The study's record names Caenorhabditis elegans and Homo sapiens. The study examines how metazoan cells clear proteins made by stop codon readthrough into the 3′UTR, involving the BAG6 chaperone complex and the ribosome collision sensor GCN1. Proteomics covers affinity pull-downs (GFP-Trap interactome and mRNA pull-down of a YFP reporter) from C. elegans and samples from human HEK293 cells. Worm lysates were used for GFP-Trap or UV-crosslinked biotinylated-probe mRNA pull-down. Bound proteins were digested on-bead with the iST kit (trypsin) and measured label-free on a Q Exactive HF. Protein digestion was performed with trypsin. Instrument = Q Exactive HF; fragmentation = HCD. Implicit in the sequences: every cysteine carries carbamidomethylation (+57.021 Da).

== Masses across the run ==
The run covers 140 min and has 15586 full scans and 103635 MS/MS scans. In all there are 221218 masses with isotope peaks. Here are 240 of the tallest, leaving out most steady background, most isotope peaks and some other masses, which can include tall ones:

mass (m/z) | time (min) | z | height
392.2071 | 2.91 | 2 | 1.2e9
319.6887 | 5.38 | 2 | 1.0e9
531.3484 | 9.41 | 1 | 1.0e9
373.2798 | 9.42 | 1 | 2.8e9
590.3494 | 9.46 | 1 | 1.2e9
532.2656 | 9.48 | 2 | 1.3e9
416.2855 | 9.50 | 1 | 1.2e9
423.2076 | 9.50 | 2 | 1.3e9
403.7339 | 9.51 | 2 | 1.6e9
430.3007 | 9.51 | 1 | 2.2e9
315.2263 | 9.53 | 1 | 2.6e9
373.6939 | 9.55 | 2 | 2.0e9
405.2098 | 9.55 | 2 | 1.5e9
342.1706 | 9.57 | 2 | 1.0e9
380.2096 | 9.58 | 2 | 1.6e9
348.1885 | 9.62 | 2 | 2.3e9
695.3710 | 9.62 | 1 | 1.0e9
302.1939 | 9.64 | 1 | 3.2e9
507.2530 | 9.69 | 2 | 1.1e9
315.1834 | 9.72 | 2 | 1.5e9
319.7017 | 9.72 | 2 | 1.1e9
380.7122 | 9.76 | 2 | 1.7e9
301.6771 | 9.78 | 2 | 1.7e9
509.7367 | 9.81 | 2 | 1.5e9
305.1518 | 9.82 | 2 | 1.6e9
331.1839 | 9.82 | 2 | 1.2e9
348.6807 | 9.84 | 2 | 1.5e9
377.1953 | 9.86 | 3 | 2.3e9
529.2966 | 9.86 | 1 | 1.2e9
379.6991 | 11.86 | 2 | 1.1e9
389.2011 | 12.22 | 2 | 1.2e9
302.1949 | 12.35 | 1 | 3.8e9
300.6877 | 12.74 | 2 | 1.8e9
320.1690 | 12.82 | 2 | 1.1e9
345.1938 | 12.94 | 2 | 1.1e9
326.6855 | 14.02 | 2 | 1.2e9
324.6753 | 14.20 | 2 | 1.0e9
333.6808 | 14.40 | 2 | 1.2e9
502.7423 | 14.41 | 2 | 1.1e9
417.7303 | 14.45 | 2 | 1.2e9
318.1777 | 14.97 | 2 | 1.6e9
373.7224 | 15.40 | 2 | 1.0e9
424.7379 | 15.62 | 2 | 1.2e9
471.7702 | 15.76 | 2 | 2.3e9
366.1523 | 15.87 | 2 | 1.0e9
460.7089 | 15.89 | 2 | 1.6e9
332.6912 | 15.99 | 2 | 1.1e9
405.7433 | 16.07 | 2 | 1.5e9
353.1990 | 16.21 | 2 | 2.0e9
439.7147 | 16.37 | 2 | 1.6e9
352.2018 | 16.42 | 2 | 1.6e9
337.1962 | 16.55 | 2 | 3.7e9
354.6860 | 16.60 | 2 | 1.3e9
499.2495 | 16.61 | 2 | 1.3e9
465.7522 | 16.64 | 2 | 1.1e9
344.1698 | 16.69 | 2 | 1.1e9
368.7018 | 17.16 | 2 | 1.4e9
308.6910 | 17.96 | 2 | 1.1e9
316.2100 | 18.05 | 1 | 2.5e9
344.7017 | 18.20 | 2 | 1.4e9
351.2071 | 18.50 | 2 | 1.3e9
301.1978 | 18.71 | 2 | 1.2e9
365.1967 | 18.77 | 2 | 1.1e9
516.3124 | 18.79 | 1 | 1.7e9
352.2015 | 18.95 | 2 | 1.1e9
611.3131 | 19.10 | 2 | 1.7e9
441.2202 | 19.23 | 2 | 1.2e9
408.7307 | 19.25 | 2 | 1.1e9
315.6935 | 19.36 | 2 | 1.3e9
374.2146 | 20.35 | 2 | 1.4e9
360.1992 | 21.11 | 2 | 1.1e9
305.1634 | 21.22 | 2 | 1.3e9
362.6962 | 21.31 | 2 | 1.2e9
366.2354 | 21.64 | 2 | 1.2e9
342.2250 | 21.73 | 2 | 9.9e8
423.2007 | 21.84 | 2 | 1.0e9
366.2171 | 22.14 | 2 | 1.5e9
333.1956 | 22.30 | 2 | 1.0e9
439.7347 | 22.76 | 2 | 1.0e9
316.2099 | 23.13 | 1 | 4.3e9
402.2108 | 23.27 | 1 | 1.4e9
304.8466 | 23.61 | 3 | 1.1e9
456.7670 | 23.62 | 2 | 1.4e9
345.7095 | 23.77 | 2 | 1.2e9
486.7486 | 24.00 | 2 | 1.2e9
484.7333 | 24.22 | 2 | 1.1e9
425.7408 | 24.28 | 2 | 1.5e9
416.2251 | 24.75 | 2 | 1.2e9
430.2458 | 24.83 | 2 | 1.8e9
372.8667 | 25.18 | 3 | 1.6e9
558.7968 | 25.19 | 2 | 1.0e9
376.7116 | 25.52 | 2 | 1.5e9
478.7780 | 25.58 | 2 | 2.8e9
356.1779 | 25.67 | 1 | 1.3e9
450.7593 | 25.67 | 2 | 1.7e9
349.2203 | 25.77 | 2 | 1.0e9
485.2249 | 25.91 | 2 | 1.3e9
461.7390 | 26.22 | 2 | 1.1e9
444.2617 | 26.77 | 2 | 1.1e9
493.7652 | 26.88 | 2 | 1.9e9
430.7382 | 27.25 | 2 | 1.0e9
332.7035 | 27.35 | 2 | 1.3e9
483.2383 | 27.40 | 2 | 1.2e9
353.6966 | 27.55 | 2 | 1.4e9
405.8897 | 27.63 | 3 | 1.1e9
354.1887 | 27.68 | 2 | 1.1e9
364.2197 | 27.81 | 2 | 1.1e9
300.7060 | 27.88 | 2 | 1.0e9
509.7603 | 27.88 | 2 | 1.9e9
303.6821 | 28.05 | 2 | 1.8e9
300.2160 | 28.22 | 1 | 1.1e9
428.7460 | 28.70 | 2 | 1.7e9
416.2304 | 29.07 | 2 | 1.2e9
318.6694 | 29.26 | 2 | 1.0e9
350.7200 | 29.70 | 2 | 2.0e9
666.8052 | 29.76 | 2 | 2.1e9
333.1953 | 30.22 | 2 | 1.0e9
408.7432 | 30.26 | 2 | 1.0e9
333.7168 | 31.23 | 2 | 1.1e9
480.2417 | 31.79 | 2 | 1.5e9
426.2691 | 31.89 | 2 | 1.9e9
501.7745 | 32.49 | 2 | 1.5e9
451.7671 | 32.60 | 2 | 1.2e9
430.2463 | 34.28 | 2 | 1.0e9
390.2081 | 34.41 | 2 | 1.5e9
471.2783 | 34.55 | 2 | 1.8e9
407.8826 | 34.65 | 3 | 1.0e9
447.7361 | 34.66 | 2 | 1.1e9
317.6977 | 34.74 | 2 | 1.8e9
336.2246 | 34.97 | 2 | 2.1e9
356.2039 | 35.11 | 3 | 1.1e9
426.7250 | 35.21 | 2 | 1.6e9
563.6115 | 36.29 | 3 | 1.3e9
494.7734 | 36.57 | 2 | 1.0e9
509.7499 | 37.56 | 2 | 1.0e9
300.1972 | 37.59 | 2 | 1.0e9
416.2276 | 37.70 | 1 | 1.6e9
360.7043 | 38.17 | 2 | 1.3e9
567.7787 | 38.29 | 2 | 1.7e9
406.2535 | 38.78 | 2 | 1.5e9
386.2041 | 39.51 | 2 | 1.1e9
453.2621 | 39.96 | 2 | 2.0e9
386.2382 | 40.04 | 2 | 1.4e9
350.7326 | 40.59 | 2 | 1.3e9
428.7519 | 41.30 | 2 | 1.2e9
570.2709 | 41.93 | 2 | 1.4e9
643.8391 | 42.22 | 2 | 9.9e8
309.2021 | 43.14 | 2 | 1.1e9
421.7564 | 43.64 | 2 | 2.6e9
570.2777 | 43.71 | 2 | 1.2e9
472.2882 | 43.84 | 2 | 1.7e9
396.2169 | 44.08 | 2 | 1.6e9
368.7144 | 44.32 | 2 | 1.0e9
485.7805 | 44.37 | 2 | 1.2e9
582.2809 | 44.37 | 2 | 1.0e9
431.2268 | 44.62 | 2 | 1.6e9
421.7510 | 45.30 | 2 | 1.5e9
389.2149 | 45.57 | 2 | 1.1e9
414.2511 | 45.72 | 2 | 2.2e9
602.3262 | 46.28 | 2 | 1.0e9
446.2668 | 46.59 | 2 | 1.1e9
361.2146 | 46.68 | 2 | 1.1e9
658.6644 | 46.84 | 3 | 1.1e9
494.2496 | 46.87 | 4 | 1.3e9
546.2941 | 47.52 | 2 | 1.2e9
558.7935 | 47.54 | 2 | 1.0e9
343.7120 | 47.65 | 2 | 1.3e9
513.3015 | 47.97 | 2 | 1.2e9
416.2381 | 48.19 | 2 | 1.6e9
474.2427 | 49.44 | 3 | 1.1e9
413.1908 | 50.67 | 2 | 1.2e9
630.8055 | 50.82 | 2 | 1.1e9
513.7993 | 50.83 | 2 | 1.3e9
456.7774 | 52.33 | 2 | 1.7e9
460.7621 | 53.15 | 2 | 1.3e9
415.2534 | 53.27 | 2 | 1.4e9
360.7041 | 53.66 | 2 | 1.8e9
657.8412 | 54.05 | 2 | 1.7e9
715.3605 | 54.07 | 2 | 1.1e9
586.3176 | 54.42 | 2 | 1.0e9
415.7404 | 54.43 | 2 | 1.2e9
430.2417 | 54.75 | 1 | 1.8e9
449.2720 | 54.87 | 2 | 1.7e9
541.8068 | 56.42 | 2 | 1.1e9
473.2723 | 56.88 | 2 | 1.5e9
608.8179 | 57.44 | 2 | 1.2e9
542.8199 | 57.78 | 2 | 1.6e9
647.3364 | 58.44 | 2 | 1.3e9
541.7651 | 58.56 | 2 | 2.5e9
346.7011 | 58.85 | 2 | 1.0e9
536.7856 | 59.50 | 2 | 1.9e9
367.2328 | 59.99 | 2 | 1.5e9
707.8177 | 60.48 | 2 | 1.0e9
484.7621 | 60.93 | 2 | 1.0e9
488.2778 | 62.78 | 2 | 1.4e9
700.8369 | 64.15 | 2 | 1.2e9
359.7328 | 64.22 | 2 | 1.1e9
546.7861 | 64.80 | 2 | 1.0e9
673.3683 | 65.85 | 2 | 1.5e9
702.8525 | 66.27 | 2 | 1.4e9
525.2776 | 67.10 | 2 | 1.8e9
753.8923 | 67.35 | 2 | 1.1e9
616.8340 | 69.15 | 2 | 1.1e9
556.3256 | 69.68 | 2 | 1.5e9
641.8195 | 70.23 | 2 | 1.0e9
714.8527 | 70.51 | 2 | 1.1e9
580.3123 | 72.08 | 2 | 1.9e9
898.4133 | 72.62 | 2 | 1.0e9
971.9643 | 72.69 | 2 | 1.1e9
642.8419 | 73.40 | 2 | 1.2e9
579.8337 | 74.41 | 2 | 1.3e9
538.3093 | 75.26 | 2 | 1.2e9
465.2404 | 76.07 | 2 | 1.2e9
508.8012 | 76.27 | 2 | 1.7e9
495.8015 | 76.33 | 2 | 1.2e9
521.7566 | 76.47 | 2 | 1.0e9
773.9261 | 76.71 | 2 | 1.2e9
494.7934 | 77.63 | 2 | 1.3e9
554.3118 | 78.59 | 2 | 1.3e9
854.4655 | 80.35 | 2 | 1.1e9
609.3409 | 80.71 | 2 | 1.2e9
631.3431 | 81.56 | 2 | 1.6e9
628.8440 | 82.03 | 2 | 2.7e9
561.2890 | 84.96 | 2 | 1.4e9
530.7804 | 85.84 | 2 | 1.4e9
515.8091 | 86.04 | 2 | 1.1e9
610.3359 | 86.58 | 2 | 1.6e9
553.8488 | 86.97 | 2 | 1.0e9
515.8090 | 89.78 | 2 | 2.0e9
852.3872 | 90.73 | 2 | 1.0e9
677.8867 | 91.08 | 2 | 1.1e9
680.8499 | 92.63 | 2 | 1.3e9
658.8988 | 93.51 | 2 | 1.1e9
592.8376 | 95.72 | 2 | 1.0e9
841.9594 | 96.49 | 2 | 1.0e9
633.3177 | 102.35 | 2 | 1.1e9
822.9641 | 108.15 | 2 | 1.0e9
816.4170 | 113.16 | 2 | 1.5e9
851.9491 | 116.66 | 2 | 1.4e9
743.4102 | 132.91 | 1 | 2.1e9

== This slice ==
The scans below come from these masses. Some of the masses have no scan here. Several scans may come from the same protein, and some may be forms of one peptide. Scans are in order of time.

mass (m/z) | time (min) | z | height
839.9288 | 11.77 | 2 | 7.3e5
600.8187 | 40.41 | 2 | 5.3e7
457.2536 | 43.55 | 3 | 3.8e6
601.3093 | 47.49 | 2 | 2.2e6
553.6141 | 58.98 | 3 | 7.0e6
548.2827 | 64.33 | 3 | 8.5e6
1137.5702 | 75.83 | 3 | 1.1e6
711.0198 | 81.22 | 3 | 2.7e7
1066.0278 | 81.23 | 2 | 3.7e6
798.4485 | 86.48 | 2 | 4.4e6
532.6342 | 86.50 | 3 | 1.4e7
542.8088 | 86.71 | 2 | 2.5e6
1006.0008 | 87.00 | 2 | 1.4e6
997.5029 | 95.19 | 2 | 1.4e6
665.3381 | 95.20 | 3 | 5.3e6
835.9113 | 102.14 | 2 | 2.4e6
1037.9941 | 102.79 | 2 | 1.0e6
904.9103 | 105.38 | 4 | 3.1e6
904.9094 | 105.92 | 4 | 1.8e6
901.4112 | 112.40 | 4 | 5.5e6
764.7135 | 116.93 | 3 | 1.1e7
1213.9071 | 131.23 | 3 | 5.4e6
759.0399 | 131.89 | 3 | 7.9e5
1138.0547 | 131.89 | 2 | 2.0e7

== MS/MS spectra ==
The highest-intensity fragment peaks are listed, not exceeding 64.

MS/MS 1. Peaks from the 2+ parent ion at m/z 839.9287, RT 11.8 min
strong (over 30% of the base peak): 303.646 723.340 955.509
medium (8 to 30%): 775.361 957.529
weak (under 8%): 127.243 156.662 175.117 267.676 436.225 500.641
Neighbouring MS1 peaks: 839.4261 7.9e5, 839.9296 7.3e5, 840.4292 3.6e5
Annotated peaks: no ion series assigned
Sequences that fit: no reliable match

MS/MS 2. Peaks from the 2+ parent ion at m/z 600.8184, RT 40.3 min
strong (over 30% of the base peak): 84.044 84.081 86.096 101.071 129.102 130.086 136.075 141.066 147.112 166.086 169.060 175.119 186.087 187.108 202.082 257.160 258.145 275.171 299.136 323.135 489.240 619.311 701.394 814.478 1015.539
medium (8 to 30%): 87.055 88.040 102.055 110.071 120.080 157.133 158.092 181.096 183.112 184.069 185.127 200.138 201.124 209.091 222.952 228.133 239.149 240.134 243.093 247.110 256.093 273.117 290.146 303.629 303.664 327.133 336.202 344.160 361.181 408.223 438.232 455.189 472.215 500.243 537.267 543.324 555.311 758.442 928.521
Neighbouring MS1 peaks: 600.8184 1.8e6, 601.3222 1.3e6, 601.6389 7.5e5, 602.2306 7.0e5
Annotated peaks:
| m/z | ion |
|---|---|
| 175.119 | y1 +R |
| 290.146 | y2 +D |
| 361.181 | y3 +A |
| 489.240 | y4 +Q |
| 701.394 | y6 +VL |
| 814.478 | y7 +L |
| 928.521 | y8 +N |
| 1015.539 | y9 +S |
| 186.087 | b2 +AN |
| 273.117 | b3 +S |
| 500.243 | b5 +NL |
| 344.160 | y3-NH3 |
| 472.215 | y4-NH3 |
| 169.060 | b2-NH3 |
| 256.093 | b3-NH3 |
| 158.092 | a2 |
| 84.044 | imm Q-NH3 |
| 86.096 | imm L/I |
| 87.055 | imm N |
| 88.040 | imm D |
| 101.071 | imm Q |
Sequences that fit:
#1 ANSNLVLQADR	secure
From: U5 small nuclear ribonucleoprotein 200 kDa helicase (SNRNP200, O75643, Homo sapiens)

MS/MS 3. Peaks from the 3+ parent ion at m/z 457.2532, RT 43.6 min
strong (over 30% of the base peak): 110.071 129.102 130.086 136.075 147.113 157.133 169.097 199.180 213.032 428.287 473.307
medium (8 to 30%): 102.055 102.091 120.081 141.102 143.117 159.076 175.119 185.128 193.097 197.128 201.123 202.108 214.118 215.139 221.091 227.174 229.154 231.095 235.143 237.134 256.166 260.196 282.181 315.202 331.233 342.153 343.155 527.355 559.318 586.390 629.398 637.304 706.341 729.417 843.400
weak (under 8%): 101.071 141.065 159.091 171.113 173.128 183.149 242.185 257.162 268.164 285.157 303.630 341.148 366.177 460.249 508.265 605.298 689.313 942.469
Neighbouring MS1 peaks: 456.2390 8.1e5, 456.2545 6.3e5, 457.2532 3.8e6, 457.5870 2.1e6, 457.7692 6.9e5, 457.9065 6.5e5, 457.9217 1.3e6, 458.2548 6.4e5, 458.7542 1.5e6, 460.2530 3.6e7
Annotated peaks:
| m/z | ion |
|---|---|
| 147.113 | y1 +K |
| 260.196 | y2 +L |
| 331.233 | y3 +A |
| 428.287 | y4 +P |
| 527.355 | y5 +V |
| 706.341 | b6 |
| 843.400 | b7 +H |
| 942.469 | b8 +V |
| 129.102 | y1-H2O |
| 130.086 | y1-NH3 |
| 242.185 | y2-H2O |
| 169.097 | b2-NH3 |
| 689.313 | b6-NH3 |
| 268.164 | int VPA |
| 282.181 | int PAL |
| 366.177 | int EVH |
| 102.055 | imm E |
| 110.071 | imm H |
| 136.075 | imm Y |
Sequences that fit:
#1 KGYEEVHVPALK	secure
From: U5 small nuclear ribonucleoprotein 200 kDa helicase (SNRNP200, O75643, Homo sapiens)

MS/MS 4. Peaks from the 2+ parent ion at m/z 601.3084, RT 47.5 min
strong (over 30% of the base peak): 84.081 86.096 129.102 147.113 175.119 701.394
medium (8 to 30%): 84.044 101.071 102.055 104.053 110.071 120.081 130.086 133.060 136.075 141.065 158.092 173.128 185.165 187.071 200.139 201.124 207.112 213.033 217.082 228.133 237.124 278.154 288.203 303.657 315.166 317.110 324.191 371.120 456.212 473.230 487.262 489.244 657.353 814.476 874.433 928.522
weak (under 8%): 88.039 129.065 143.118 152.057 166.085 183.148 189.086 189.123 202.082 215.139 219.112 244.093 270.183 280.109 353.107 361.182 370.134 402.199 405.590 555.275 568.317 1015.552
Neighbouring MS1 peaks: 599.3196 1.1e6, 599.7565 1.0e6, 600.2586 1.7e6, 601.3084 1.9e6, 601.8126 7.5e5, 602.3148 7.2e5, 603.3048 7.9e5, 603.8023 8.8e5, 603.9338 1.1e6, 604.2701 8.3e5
Relative to scan 2, this peptide measures about 0.98 Da heavier. Shared peaks include scan 2's y1, y3, y4, y6, y7, y8 and y9. Shifted by that mass: that scan's b2 to 187.071.
Annotated peaks:
| m/z | ion |
|---|---|
| 175.119 | y1 +R |
| 361.182 | y3 +AD |
| 489.244 | y4 +Q |
| 701.394 | y6 +VL |
| 814.476 | y7 +L |
| 928.522 | y8 +N |
| 1015.552 | y9 +S |
| 187.071 | b2 +AN[Deamidated] |
| 158.092 | y1-NH3 |
| 370.134 | b4-H2O |
| 371.120 | b4-NH3 |
| 315.166 | int SNL |
| 317.110 | int N[Deamidated]SN |
| 84.044 | imm Q-NH3 |
| 86.096 | imm L/I |
| 88.039 | imm D |
| 101.071 | imm Q |
Sequences that fit:
#1 AN[Deamidated]SNLVLQADR	secure
From: U5 small nuclear ribonucleoprotein 200 kDa helicase (SNRNP200, O75643, Homo sapiens)

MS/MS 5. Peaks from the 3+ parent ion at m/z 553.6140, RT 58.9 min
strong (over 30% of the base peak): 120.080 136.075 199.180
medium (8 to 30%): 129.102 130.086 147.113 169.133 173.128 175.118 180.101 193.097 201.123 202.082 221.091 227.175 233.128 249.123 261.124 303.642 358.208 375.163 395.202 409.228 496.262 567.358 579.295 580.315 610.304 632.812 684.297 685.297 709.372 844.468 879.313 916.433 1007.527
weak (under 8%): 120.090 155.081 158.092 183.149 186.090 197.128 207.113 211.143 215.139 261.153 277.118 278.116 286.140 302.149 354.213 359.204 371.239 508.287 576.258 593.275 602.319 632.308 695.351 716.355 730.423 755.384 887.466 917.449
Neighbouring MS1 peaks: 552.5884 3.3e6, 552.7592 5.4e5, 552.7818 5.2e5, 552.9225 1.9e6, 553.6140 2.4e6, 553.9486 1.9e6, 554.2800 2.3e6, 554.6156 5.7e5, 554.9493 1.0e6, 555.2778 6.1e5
Annotated peaks:
| m/z | ion |
|---|---|
| 175.118 | y1 +R |
| 409.228 | y3 +PH |
| 496.262 | y4 +S |
| 610.304 | y5 +N |
| 709.372 | y6 +V |
| 261.124 | b2 +LM[Oxidation] |
| 158.092 | y1-NH3 |
| 593.275 | y5-NH3 |
| 197.128 | b2-CH4SO |
| 716.355 | b6-CH4SO |
| 233.128 | a2 |
| 286.140 | int DAV |
| 136.075 | imm Y |
Sequences that fit:
#1 LM[Oxidation]LQYDAVVNSPHR	secure
From: Solute carrier family 25 member 32 (SLC25A32, Q9H2D1, Homo sapiens)

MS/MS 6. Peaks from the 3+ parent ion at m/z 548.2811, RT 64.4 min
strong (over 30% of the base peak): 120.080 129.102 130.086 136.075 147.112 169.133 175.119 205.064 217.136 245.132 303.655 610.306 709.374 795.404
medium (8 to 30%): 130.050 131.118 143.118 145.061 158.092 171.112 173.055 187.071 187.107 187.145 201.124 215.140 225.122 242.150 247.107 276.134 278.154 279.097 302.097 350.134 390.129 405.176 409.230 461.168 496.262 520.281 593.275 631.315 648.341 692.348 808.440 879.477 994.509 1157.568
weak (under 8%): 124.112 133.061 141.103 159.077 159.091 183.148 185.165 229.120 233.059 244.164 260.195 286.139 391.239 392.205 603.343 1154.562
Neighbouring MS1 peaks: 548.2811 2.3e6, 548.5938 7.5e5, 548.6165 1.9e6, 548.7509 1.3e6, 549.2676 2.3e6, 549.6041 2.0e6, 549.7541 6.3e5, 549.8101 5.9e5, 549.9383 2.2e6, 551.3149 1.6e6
Against scan 5, the neutral mass is about 16.00 Da lighter. Shared peaks include that scan's y1, y3, y4, y5 and y6. Shifted by that mass: scan 5's b2 to 245.132.
Annotated peaks:
| m/z | ion |
|---|---|
| 175.119 | y1 +R |
| 409.230 | y3 +PH |
| 496.262 | y4 +S |
| 610.306 | y5 +N |
| 709.374 | y6 +V |
| 808.440 | y7 +V |
| 879.477 | y8 +A |
| 994.509 | y9 +D |
| 1157.568 | y10 +Y |
| 245.132 | b2 +LM |
| 158.092 | y1-NH3 |
| 392.205 | y3-NH3 |
| 593.275 | y5-NH3 |
| 692.348 | y6-NH3 |
| 217.136 | a2 |
| 286.139 | int DAV |
| 350.134 | int YDA |
| 136.075 | imm Y |
Sequences that fit:
#1 LMLQYDAVVNSPHR	secure
From: Solute carrier family 25 member 32 (SLC25A32, Q9H2D1, Homo sapiens)
Probably mixed in: DGEFQELMK [z=2] - y1 147.112, b2 173.055, y2 278.154, b3 302.097, y3 391.239, y4 520.281, y5 648.341, y6 795.404

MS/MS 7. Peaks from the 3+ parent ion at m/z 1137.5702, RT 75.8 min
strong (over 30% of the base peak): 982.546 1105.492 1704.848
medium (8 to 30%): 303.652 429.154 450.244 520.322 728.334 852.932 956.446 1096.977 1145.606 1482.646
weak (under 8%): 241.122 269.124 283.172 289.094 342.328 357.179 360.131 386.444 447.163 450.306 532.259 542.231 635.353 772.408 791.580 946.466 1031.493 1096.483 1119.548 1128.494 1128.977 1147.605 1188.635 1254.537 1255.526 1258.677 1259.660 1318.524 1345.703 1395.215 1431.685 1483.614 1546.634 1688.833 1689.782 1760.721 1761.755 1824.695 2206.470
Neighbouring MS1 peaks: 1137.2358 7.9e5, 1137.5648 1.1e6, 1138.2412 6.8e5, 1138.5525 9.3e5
Annotated peaks: no ion series assigned
Sequences that fit: none found

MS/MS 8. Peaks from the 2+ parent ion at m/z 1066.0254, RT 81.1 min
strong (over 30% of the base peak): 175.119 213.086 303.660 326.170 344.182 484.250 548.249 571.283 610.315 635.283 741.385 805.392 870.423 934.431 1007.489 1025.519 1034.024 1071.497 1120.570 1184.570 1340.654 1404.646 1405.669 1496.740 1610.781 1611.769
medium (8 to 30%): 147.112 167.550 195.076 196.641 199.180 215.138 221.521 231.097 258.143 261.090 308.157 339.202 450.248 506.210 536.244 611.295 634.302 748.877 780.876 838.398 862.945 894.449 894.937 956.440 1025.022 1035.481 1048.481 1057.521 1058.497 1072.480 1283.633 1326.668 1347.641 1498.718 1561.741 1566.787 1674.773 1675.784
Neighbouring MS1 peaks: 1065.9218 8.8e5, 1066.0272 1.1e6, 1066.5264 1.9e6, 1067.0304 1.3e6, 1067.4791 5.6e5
Annotated peaks:
| m/z | ion |
|---|---|
| 175.119 | y1 +R |
| 548.249 | y4 +PM[Oxidation]E |
| 635.283 | y5 +S |
| 805.392 | y7 +GL |
| 934.431 | y8 +E |
| 1071.497 | y9 +H |
| 536.244 | y9++ |
| 1184.570 | y10 +L |
| 1347.641 | y11 +Y |
| 1404.646 | y12 +G |
| 780.876 | y14++ +GV |
| 1674.773 | y15 +N |
| 894.449 | y16++ +L |
| 231.097 | b2 +ET |
| 344.182 | b3 +L |
| 1326.668 | b12 |
| 484.250 | y4-CH4SO |
| 571.283 | y5-CH4SO |
| 741.385 | y7-CH4SO |
| 1007.489 | y9-CH4SO |
| 1120.570 | y10-CH4SO |
| 1283.633 | y11-CH4SO |
| 1340.654 | y12-CH4SO |
| 1496.740 | y14-CH4SO |
| 748.877 | y14-CH4SO++ |
| 1610.781 | y15-CH4SO |
| 213.086 | b2-H2O |
| 326.170 | b3-H2O |
| 610.315 | b6-H2O |
| 611.295 | b6-NH3 |
| 1566.787 | b15-NH3 |
| 1034.024 | prec-CH4SO++ |
| 1057.521 | prec-NH3++ |
| 215.138 | int TL |
| 258.143 | int GLS |
| 1675.784 | y15 13C |
Sequences that fit:
#1 ETLLNGVGYLHEGLSPM[Oxidation]ER	secure
From: U5 small nuclear ribonucleoprotein 200 kDa helicase (SNRNP200, O75643, Homo sapiens)

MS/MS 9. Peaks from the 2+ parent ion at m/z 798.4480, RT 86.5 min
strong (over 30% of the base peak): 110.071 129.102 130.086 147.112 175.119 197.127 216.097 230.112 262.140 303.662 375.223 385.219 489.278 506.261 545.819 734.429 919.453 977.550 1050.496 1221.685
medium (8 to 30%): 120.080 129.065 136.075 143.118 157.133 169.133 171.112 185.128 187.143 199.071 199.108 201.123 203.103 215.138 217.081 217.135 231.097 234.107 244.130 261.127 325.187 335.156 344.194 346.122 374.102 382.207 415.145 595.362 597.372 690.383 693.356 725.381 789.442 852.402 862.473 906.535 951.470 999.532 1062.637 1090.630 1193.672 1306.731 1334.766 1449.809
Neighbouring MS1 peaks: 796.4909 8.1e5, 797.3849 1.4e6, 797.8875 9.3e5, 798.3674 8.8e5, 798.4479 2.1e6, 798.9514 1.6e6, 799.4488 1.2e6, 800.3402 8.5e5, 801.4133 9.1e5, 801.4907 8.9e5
Annotated peaks:
| m/z | ion |
|---|---|
| 147.112 | y1 +K |
| 262.140 | y2 +D |
| 375.223 | y3 +L |
| 506.261 | y4 +M |
| 690.383 | y6 +AL |
| 862.473 | y8 +TA |
| 999.532 | y9 +H |
| 385.219 | b3 +RLD |
| 597.372 | b5 +LV |
| 734.429 | b6 +H |
| 977.550 | b9 +TAA |
| 489.278 | b9++ |
| 1090.630 | b10 +L |
| 545.819 | b10++ |
| 1221.685 | b11 +M |
| 1334.766 | b12 +L |
| 129.102 | y1-H2O |
| 130.086 | y1-NH3 |
| 244.130 | y2-H2O |
| 1193.672 | y11-H2O |
| 1062.637 | a10 |
| 789.442 | prec-H2O++ |
| 157.133 | int AL-CO |
| 185.128 | int AL |
| 110.071 | imm H |
Sequences that fit:
#1 RLDLVHTAALMLDK	secure
From: U5 small nuclear ribonucleoprotein 200 kDa helicase (SNRNP200, O75643, Homo sapiens)
Probably mixed in: TEDSLMPEEEFLR [z=2] - y1 175.119, b2 231.097, b3 346.122, y5 693.356, y7 919.453, y8 1050.496

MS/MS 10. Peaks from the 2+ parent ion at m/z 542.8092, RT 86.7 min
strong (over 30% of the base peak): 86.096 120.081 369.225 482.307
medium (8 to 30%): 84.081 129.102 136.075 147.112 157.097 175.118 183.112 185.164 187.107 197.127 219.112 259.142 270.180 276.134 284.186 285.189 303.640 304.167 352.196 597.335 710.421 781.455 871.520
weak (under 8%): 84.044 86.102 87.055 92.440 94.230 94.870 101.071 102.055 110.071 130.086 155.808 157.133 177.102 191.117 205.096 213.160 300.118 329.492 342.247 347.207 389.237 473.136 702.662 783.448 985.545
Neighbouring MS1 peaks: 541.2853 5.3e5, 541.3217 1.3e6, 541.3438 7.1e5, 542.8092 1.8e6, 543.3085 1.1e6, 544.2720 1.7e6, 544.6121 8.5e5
Annotated peaks:
| m/z | ion |
|---|---|
| 175.118 | y1 +R |
| 369.225 | y3 +PP |
| 482.307 | y4 +L |
| 597.335 | y5 +D |
| 710.421 | y6 +L |
| 781.455 | y7 +A |
| 985.545 | y9 +GF |
| 157.097 | b2 +VG |
| 304.167 | b3 +F |
| 352.196 | y3-NH3 |
| 129.102 | a2 |
| 177.102 | int GF-CO |
| 191.117 | int FA-CO |
| 205.096 | int GF |
| 219.112 | int FA |
| 276.134 | int GFA |
| 86.096 | imm L/I |
| 120.081 | imm F |
Sequences that fit:
#1 VGFALDLPPR	secure
From: WW domain-binding protein 11 (WBP11, Q9Y2W2, Homo sapiens)

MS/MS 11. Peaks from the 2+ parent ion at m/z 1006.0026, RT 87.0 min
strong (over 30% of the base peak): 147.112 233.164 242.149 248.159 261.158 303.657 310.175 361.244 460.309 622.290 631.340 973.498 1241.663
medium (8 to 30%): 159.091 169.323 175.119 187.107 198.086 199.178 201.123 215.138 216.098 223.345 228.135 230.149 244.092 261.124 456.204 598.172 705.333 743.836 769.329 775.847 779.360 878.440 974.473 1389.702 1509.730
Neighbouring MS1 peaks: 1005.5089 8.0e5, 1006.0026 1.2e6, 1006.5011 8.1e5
Annotated peaks:
| m/z | ion |
|---|---|
| 147.112 | y1 +K |
| 248.159 | y2 +T |
| 361.244 | y3 +I |
| 460.309 | y4 +V |
| 1241.663 | y11 |
| 242.149 | b2 +LQ |
| 622.290 | b5 +DQH |
| 769.329 | b6 +M[Oxidation] |
| 775.847 | b13++ |
| 230.149 | y2-H2O |
| 705.333 | b6-CH4SO |
| 973.498 | prec-CH4SO++ |
Sequences that fit:
#1 LQDQHM[Oxidation]FYSGVIDVITK with an M+1 precursor	probable
From: Solute carrier family 25 member 32 (SLC25A32, Q9H2D1, Homo sapiens)

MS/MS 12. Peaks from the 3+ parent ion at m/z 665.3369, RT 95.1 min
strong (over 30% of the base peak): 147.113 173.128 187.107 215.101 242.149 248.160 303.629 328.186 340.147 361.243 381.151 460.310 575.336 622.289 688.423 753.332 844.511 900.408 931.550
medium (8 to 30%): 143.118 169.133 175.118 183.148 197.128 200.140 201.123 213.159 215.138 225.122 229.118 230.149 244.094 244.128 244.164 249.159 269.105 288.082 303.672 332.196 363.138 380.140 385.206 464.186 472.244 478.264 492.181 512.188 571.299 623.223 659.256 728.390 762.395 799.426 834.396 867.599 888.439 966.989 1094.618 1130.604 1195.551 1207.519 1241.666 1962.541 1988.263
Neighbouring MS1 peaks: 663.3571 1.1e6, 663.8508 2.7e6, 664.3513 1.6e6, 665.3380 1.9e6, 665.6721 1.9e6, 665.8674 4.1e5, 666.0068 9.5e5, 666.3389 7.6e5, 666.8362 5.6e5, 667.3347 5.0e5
Annotated peaks:
| m/z | ion |
|---|---|
| 147.113 | y1 +K |
| 248.160 | y2 +T |
| 361.243 | y3 +I |
| 460.310 | y4 +V |
| 575.336 | y5 +D |
| 688.423 | y6 +I |
| 844.511 | y8 +GV |
| 931.550 | y9 +S |
| 1094.618 | y10 +Y |
| 1241.666 | y11 +F |
| 242.149 | b2 +LQ |
| 622.289 | b5 +DQH |
| 753.332 | b6 +M |
| 900.408 | b7 +F |
| 1207.519 | b10 +YSG |
| 230.149 | y2-H2O |
| 225.122 | b2-NH3 |
| 340.147 | b3-NH3 |
| 187.107 | int DV-CO |
| 197.128 | int IT-H2O |
| 201.123 | int ID-CO |
| 213.159 | int VI |
| 215.101 | int DV |
| 215.138 | int IT |
| 229.118 | int ID |
| 244.094 | int QD |
| 244.128 | int SGV |
| 269.105 | int HM |
| 328.186 | int VID |
| 381.151 | int DQH |
| 385.206 | int GVID |
| 512.188 | int DQHM |
Sequences that fit:
#1 LQDQHMFYSGVIDVITK	secure
From: Solute carrier family 25 member 32 (SLC25A32, Q9H2D1, Homo sapiens)

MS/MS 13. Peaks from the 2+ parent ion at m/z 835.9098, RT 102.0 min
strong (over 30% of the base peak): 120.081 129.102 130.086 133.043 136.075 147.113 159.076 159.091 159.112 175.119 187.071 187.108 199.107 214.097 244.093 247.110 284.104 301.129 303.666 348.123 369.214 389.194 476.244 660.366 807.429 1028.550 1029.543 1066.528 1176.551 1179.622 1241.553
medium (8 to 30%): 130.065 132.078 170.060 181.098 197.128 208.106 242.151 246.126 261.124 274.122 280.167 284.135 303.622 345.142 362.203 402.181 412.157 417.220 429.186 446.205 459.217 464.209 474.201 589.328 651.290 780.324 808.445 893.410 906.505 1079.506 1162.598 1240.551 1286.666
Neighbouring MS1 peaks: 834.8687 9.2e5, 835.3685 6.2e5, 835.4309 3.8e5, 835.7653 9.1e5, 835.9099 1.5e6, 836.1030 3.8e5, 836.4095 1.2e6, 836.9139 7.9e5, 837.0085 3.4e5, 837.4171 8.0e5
Annotated peaks:
| m/z | ion |
|---|---|
| 147.113 | y1 +K |
| 362.203 | y3 +NT |
| 476.244 | y4 +N |
| 589.328 | y5 +I |
| 660.366 | y6 +A |
| 807.429 | y7 +F |
| 906.505 | y8 +V |
| 1066.528 | y9 +C |
| 1179.622 | y10 +L |
| 159.076 | b2 +TG |
| 345.142 | b4 +EG |
| 129.102 | y1-H2O |
| 130.086 | y1-NH3 |
| 459.217 | y4-NH3 |
| 1162.598 | y10-NH3 |
| 474.201 | b5-H2O |
| 244.093 | int GEG |
| 120.081 | imm F |
| 133.043 | imm C(cam) |
Sequences that fit:
#1 TGEGFLCVFAINNTK	secure
From: GTPase HRas (HRAS, P01112, Homo sapiens) (or a close relative)

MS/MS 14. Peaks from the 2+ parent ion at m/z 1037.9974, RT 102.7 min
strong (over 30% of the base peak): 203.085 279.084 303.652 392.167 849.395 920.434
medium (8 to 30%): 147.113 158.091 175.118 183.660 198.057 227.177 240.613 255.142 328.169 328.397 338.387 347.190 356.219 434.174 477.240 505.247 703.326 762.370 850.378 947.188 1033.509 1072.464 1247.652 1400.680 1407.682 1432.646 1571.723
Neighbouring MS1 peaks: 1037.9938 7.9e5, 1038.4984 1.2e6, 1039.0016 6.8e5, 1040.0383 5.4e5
Annotated peaks:
| m/z | ion |
|---|---|
| 147.113 | y1 +K |
| 347.190 | y3 +AE |
| 762.370 | y7 |
| 849.395 | y8 +S |
| 920.434 | y9 +A |
| 1033.509 | y10 +L |
| 1247.652 | y12 +TL |
| 1407.682 | y13 +C |
| 279.084 | b2 +M[Oxidation]M |
| 392.167 | b3 +I |
| 505.247 | b4 +L |
| 328.169 | b3-CH4SO |
| 227.177 | int IL |
Sequences that fit:
#1 M[Oxidation]MILYCTLLASAQSEAEK	uncertain
#2 MM[Oxidation]ILYCTLLASAQSEAEK	uncertain
The fragments leave the site open.
From: U5 small nuclear ribonucleoprotein 200 kDa helicase (SNRNP200, O75643, Homo sapiens)

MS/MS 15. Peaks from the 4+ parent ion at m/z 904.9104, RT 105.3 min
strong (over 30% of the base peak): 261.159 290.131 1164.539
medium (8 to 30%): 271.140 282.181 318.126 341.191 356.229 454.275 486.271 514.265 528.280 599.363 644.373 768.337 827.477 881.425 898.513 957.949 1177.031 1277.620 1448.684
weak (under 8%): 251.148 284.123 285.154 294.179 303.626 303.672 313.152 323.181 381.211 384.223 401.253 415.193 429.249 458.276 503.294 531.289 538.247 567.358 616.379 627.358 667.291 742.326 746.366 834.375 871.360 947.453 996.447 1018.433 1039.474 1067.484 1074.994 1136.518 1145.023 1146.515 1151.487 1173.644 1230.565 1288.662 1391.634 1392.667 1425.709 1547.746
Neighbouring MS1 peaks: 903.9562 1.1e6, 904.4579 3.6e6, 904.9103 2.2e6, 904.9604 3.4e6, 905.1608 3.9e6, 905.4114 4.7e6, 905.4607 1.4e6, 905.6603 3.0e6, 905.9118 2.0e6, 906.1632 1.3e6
Annotated peaks:
| m/z | ion |
|---|---|
| 341.191 | y3 +HGK |
| 454.275 | y4 +L |
| 567.358 | y5 +L |
| 827.477 | y7 +PY |
| 898.513 | y8 +A |
| 1173.644 | y10 +FQ |
| 1288.662 | y11 +D |
| 1425.709 | y12 +H |
| 957.949 | y16++ |
| 1039.474 | y17++ +Y |
| 1074.994 | y18++ +A |
| 1177.031 | y20++ +GM[Oxidation] |
| 318.126 | b2 +MW |
| 746.366 | b6 |
| 947.453 | b9 +GSG |
| 1151.487 | b11 +M[Oxidation]G |
| 323.181 | y3-H2O |
| 1145.023 | y20-CH4SO++ |
| 290.131 | a2 |
| 282.181 | int PLA |
| 429.249 | int PLAF |
| 486.271 | int PLAFG |
Sequences that fit:
#1 MWPLAFGSGM[Oxidation]GLGM[Oxidation]AYSNCQHDFQAPYLLHGK	secure
From: MICOS complex subunit MIC10 (MICOS10, Q5TGZ0, Homo sapiens)

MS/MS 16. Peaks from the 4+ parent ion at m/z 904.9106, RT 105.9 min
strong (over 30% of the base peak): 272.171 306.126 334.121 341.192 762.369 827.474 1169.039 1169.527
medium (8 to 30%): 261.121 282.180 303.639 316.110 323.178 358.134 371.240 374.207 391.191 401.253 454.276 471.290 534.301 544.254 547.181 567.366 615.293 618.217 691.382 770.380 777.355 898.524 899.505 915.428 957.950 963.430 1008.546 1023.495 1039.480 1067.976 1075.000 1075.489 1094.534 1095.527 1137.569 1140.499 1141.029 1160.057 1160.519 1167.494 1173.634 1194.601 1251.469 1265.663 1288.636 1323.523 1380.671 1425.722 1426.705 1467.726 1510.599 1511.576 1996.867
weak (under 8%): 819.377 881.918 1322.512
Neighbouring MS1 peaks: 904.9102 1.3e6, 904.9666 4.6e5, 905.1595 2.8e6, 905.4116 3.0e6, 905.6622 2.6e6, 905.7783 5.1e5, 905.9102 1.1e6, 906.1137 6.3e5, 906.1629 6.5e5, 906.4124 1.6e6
Same precursor as scan 15. A modification may sit on another residue here, which would move the fragments between the two sites. The peaks in common include that scan's y5, y7, y8, y10, y12, y16++, y17++ and y18++.
Annotated peaks:
| m/z | ion |
|---|---|
| 341.192 | y3 +HGK |
| 454.276 | y4 +L |
| 567.366 | y5 +L |
| 827.474 | y7 +PY |
| 898.524 | y8 +A |
| 1173.634 | y10 +FQ |
| 1425.722 | y12 +HD |
| 957.950 | y16++ |
| 1039.480 | y17++ +Y |
| 1075.000 | y18++ +A |
| 1140.499 | y19++ +M |
| 1169.039 | y20++ +G |
| 334.121 | b2 +M[Oxidation]W |
| 544.254 | b4 +PL |
| 615.293 | b5 +A |
| 762.369 | b6 +F |
| 819.377 | b7 +G |
| 963.430 | b9 +SG |
| 1167.494 | b11 +M[Oxidation]G |
| 1160.519 | y20-NH3++ |
| 316.110 | b2-H2O |
| 306.126 | a2 |
| 261.121 | int PY |
| 282.180 | int PLA |
| 374.207 | int PYL |
Sequences that fit:
#1 M[Oxidation]WPLAFGSGM[Oxidation]GLGMAYSNCQHDFQAPYLLHGK	secure
From: MICOS complex subunit MIC10 (MICOS10, Q5TGZ0, Homo sapiens)

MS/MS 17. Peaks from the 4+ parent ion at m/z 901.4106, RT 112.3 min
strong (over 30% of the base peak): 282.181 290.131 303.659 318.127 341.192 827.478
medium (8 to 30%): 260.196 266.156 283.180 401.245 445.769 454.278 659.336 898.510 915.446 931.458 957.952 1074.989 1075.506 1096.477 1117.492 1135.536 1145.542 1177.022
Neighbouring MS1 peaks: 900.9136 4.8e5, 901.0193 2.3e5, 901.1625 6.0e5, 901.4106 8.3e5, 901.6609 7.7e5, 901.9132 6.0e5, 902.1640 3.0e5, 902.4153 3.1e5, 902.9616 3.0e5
Annotated peaks:
| m/z | ion |
|---|---|
| 341.192 | y3 +HGK |
| 454.278 | y4 +L |
| 827.478 | y7 +PYL |
| 898.510 | y8 +A |
| 957.952 | y16++ |
| 1074.989 | y18++ +AY |
| 1177.022 | y20++ +GM[Oxidation] |
| 318.127 | b2 +MW |
| 1117.492 | b11-H2O |
| 290.131 | a2 |
| 282.181 | int PLA |
Sequences that fit:
#1 MWPLAFGSGMGLGM[Oxidation]AYSNCQHDFQAPYLLHGK with an M+2 precursor	favoured
#2 MWPLAFGSGM[Oxidation]GLGMAYSNCQHDFQAPYLLHGK with an M+2 precursor	outside chance
The fragments leave the site open.
From: MICOS complex subunit MIC10 (MICOS10, Q5TGZ0, Homo sapiens)

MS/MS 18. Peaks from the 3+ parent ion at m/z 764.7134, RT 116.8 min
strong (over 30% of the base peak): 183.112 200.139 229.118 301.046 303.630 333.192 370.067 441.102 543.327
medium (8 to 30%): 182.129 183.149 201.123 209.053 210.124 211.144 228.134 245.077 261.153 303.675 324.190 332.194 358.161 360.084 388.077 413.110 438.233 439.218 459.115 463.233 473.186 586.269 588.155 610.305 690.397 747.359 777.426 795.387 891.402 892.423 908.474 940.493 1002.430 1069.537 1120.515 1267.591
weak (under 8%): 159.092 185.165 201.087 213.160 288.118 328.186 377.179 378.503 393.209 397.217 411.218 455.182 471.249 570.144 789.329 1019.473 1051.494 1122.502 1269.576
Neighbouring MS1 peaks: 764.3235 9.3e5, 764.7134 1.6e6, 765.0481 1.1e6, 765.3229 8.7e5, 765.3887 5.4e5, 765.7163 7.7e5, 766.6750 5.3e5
Annotated peaks:
| m/z | ion |
|---|---|
| 261.153 | y2 +NK |
| 332.194 | y3 +A |
| 463.233 | y4 +M |
| 610.305 | y5 +F |
| 747.359 | y6 +H |
| 891.402 | y8 +GS |
| 1019.473 | y9 +Q |
| 1120.515 | y10 +T |
| 1267.591 | y11 +F |
| 228.134 | b2 +QV |
| 1002.430 | y9-NH3 |
| 210.124 | b2-H2O |
| 324.190 | b3-NH3 |
| 438.233 | b4-H2O |
| 439.218 | b4-NH3 |
| 795.387 | b7-H2O |
| 908.474 | b8-H2O |
| 200.139 | a2 |
| 328.186 | int VLD |
| 358.161 | int DLE |
| 377.179 | int FTQ |
| 471.249 | int LDLE |
| 473.186 | int DLED |
Sequences that fit:
#1 QVLDLEDLVFTQGSHFMANK	secure
From: U5 small nuclear ribonucleoprotein 200 kDa helicase (SNRNP200, O75643, Homo sapiens)

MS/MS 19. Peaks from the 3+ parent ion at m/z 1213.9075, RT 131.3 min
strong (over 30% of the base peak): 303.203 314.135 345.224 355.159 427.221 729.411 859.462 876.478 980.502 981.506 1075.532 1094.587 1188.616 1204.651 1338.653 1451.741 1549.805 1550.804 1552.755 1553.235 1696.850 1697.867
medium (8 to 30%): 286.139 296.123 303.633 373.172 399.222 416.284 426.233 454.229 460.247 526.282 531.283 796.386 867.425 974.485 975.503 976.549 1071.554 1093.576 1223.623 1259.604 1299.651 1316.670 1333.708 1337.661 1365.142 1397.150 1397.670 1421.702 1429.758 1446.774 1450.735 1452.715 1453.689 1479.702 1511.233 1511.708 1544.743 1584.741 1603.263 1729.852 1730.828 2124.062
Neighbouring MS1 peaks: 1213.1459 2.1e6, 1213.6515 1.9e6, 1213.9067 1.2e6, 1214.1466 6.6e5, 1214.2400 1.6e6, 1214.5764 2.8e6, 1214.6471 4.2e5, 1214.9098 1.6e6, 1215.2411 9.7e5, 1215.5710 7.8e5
Annotated peaks:
| m/z | ion |
|---|---|
| 345.224 | y3 +VAR |
| 460.247 | y4 +D |
| 531.283 | y5 +A |
| 859.462 | y8 +SQI |
| 974.485 | y9 +D |
| 1075.532 | y10 +T |
| 1188.616 | y11 +L |
| 1316.670 | y12 +Q |
| 1429.758 | y13 +L |
| 1071.554 | y19++ |
| 1397.150 | y24++ |
| 1453.689 | y25++ +I |
| 1584.741 | y27++ +FD |
| 286.139 | b3 +GVE |
| 373.172 | b4 +S |
| 1299.651 | y12-NH3 |
| 2124.062 | y19-H2O |
| 1365.142 | y24-CH4SO++ |
| 355.159 | b4-H2O |
| 454.229 | b5-H2O |
| 399.222 | int IADV |
Sequences that fit:
#1 GVESVFDIMEM[Oxidation]EDEERNALLQLTDSQIADVAR	uncertain
#2 GVESVFDIM[Oxidation]EMEDEERNALLQLTDSQIADVAR	uncertain
The fragments leave the site open.
From: U5 small nuclear ribonucleoprotein 200 kDa helicase (SNRNP200, O75643, Homo sapiens)

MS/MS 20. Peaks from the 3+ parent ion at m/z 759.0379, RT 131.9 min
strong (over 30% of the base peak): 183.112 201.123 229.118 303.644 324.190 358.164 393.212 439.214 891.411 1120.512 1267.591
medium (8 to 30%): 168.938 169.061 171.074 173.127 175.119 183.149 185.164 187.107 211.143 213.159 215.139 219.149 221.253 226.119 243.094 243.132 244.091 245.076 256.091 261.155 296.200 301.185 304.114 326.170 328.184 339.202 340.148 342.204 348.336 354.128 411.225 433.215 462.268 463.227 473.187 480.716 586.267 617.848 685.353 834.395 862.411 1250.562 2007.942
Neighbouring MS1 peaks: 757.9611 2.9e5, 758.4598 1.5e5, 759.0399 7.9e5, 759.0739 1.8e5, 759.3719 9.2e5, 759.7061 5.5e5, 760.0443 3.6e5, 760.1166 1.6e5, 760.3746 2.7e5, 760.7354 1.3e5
Against scan 18, the neutral mass is about 17.03 Da lighter. Recurring here: that scan's y2, y4, y8, y10 and y11.
Annotated peaks:
| m/z | ion |
|---|---|
| 261.155 | y2 +NK |
| 463.227 | y4 +MA |
| 834.395 | y7 +SHF |
| 891.411 | y8 +G |
| 1120.512 | y10 +TQ |
| 1267.591 | y11 +F |
| 862.411 | y15++ |
| 324.190 | b3 +[Gln->pyro-Glu]-QVL |
| 439.214 | b4 +D |
| 1250.562 | y11-NH3 |
| 183.112 | a2 |
| 296.200 | a3 |
| 411.225 | a4 |
| 328.184 | int VLD |
| 342.204 | int LDL |
| 473.187 | int DLED |
Sequences that fit:
#1 [Gln->pyro-Glu]-QVLDLEDLVFTQGSHFMANK	probable
From: U5 small nuclear ribonucleoprotein 200 kDa helicase (SNRNP200, O75643, Homo sapiens)

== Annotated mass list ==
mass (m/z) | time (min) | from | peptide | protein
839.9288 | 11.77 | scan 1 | unknown | -
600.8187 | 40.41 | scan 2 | ANSNLVLQADR | SNRNP200
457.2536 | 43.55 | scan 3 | KGYEEVHVPALK | SNRNP200
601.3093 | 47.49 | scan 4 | AN[Deamidated]SNLVLQADR | SNRNP200
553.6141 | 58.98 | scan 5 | LM[Oxidation]LQYDAVVNSPHR | SLC25A32
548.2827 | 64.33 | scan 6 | LMLQYDAVVNSPHR | SLC25A32
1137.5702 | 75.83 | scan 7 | unknown | -
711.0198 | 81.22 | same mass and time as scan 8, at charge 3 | ETLLNGVGYLHEGLSPM[Oxidation]ER | SNRNP200
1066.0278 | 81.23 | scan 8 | ETLLNGVGYLHEGLSPM[Oxidation]ER | SNRNP200
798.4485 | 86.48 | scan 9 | RLDLVHTAALMLDK | SNRNP200
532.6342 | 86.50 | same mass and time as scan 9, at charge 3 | RLDLVHTAALMLDK | SNRNP200
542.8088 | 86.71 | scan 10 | VGFALDLPPR | WBP11
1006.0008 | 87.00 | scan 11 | LQDQHM[Oxidation]FYSGVIDVITK with an M+1 precursor | SLC25A32
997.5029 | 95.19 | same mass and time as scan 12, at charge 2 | LQDQHMFYSGVIDVITK | SLC25A32
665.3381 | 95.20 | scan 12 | LQDQHMFYSGVIDVITK | SLC25A32
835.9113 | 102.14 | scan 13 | TGEGFLCVFAINNTK | HRAS (or a close relative)
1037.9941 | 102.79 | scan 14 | M[Oxidation]MILYCTLLASAQSEAEK (site uncertain) | SNRNP200
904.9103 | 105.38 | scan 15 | MWPLAFGSGM[Oxidation]GLGM[Oxidation]AYSNCQHDFQAPYLLHGK | MICOS10
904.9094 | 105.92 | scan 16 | M[Oxidation]WPLAFGSGM[Oxidation]GLGMAYSNCQHDFQAPYLLHGK | MICOS10
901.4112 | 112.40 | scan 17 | MWPLAFGSGMGLGM[Oxidation]AYSNCQHDFQAPYLLHGK with an M+2 precursor (site uncertain) | MICOS10
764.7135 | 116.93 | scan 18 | QVLDLEDLVFTQGSHFMANK | SNRNP200
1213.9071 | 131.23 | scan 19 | GVESVFDIMEM[Oxidation]EDEERNALLQLTDSQIADVAR (site uncertain) | SNRNP200
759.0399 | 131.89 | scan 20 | [Gln->pyro-Glu]-QVLDLEDLVFTQGSHFMANK | SNRNP200
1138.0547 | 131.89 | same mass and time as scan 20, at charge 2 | [Gln->pyro-Glu]-QVLDLEDLVFTQGSHFMANK | SNRNP200

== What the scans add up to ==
- Scans 2, 3, 4, 8, 9, 14, 18, 19 and 20: 7 peptides of U5 small nuclear ribonucleoprotein 200 kDa helicase (SNRNP200, O75643, Homo sapiens). These scans cover residues 15-25, 326-343, 407-426, 440-451, 953-966, 1611-1629 and 1978-2009 of its 2136 residues.
- Scans 5, 6, 11 and 12: 2 peptides of Solute carrier family 25 member 32 (SLC25A32, Q9H2D1, Homo sapiens). These scans cover residues 148-161 and 252-268 of its 315 residues.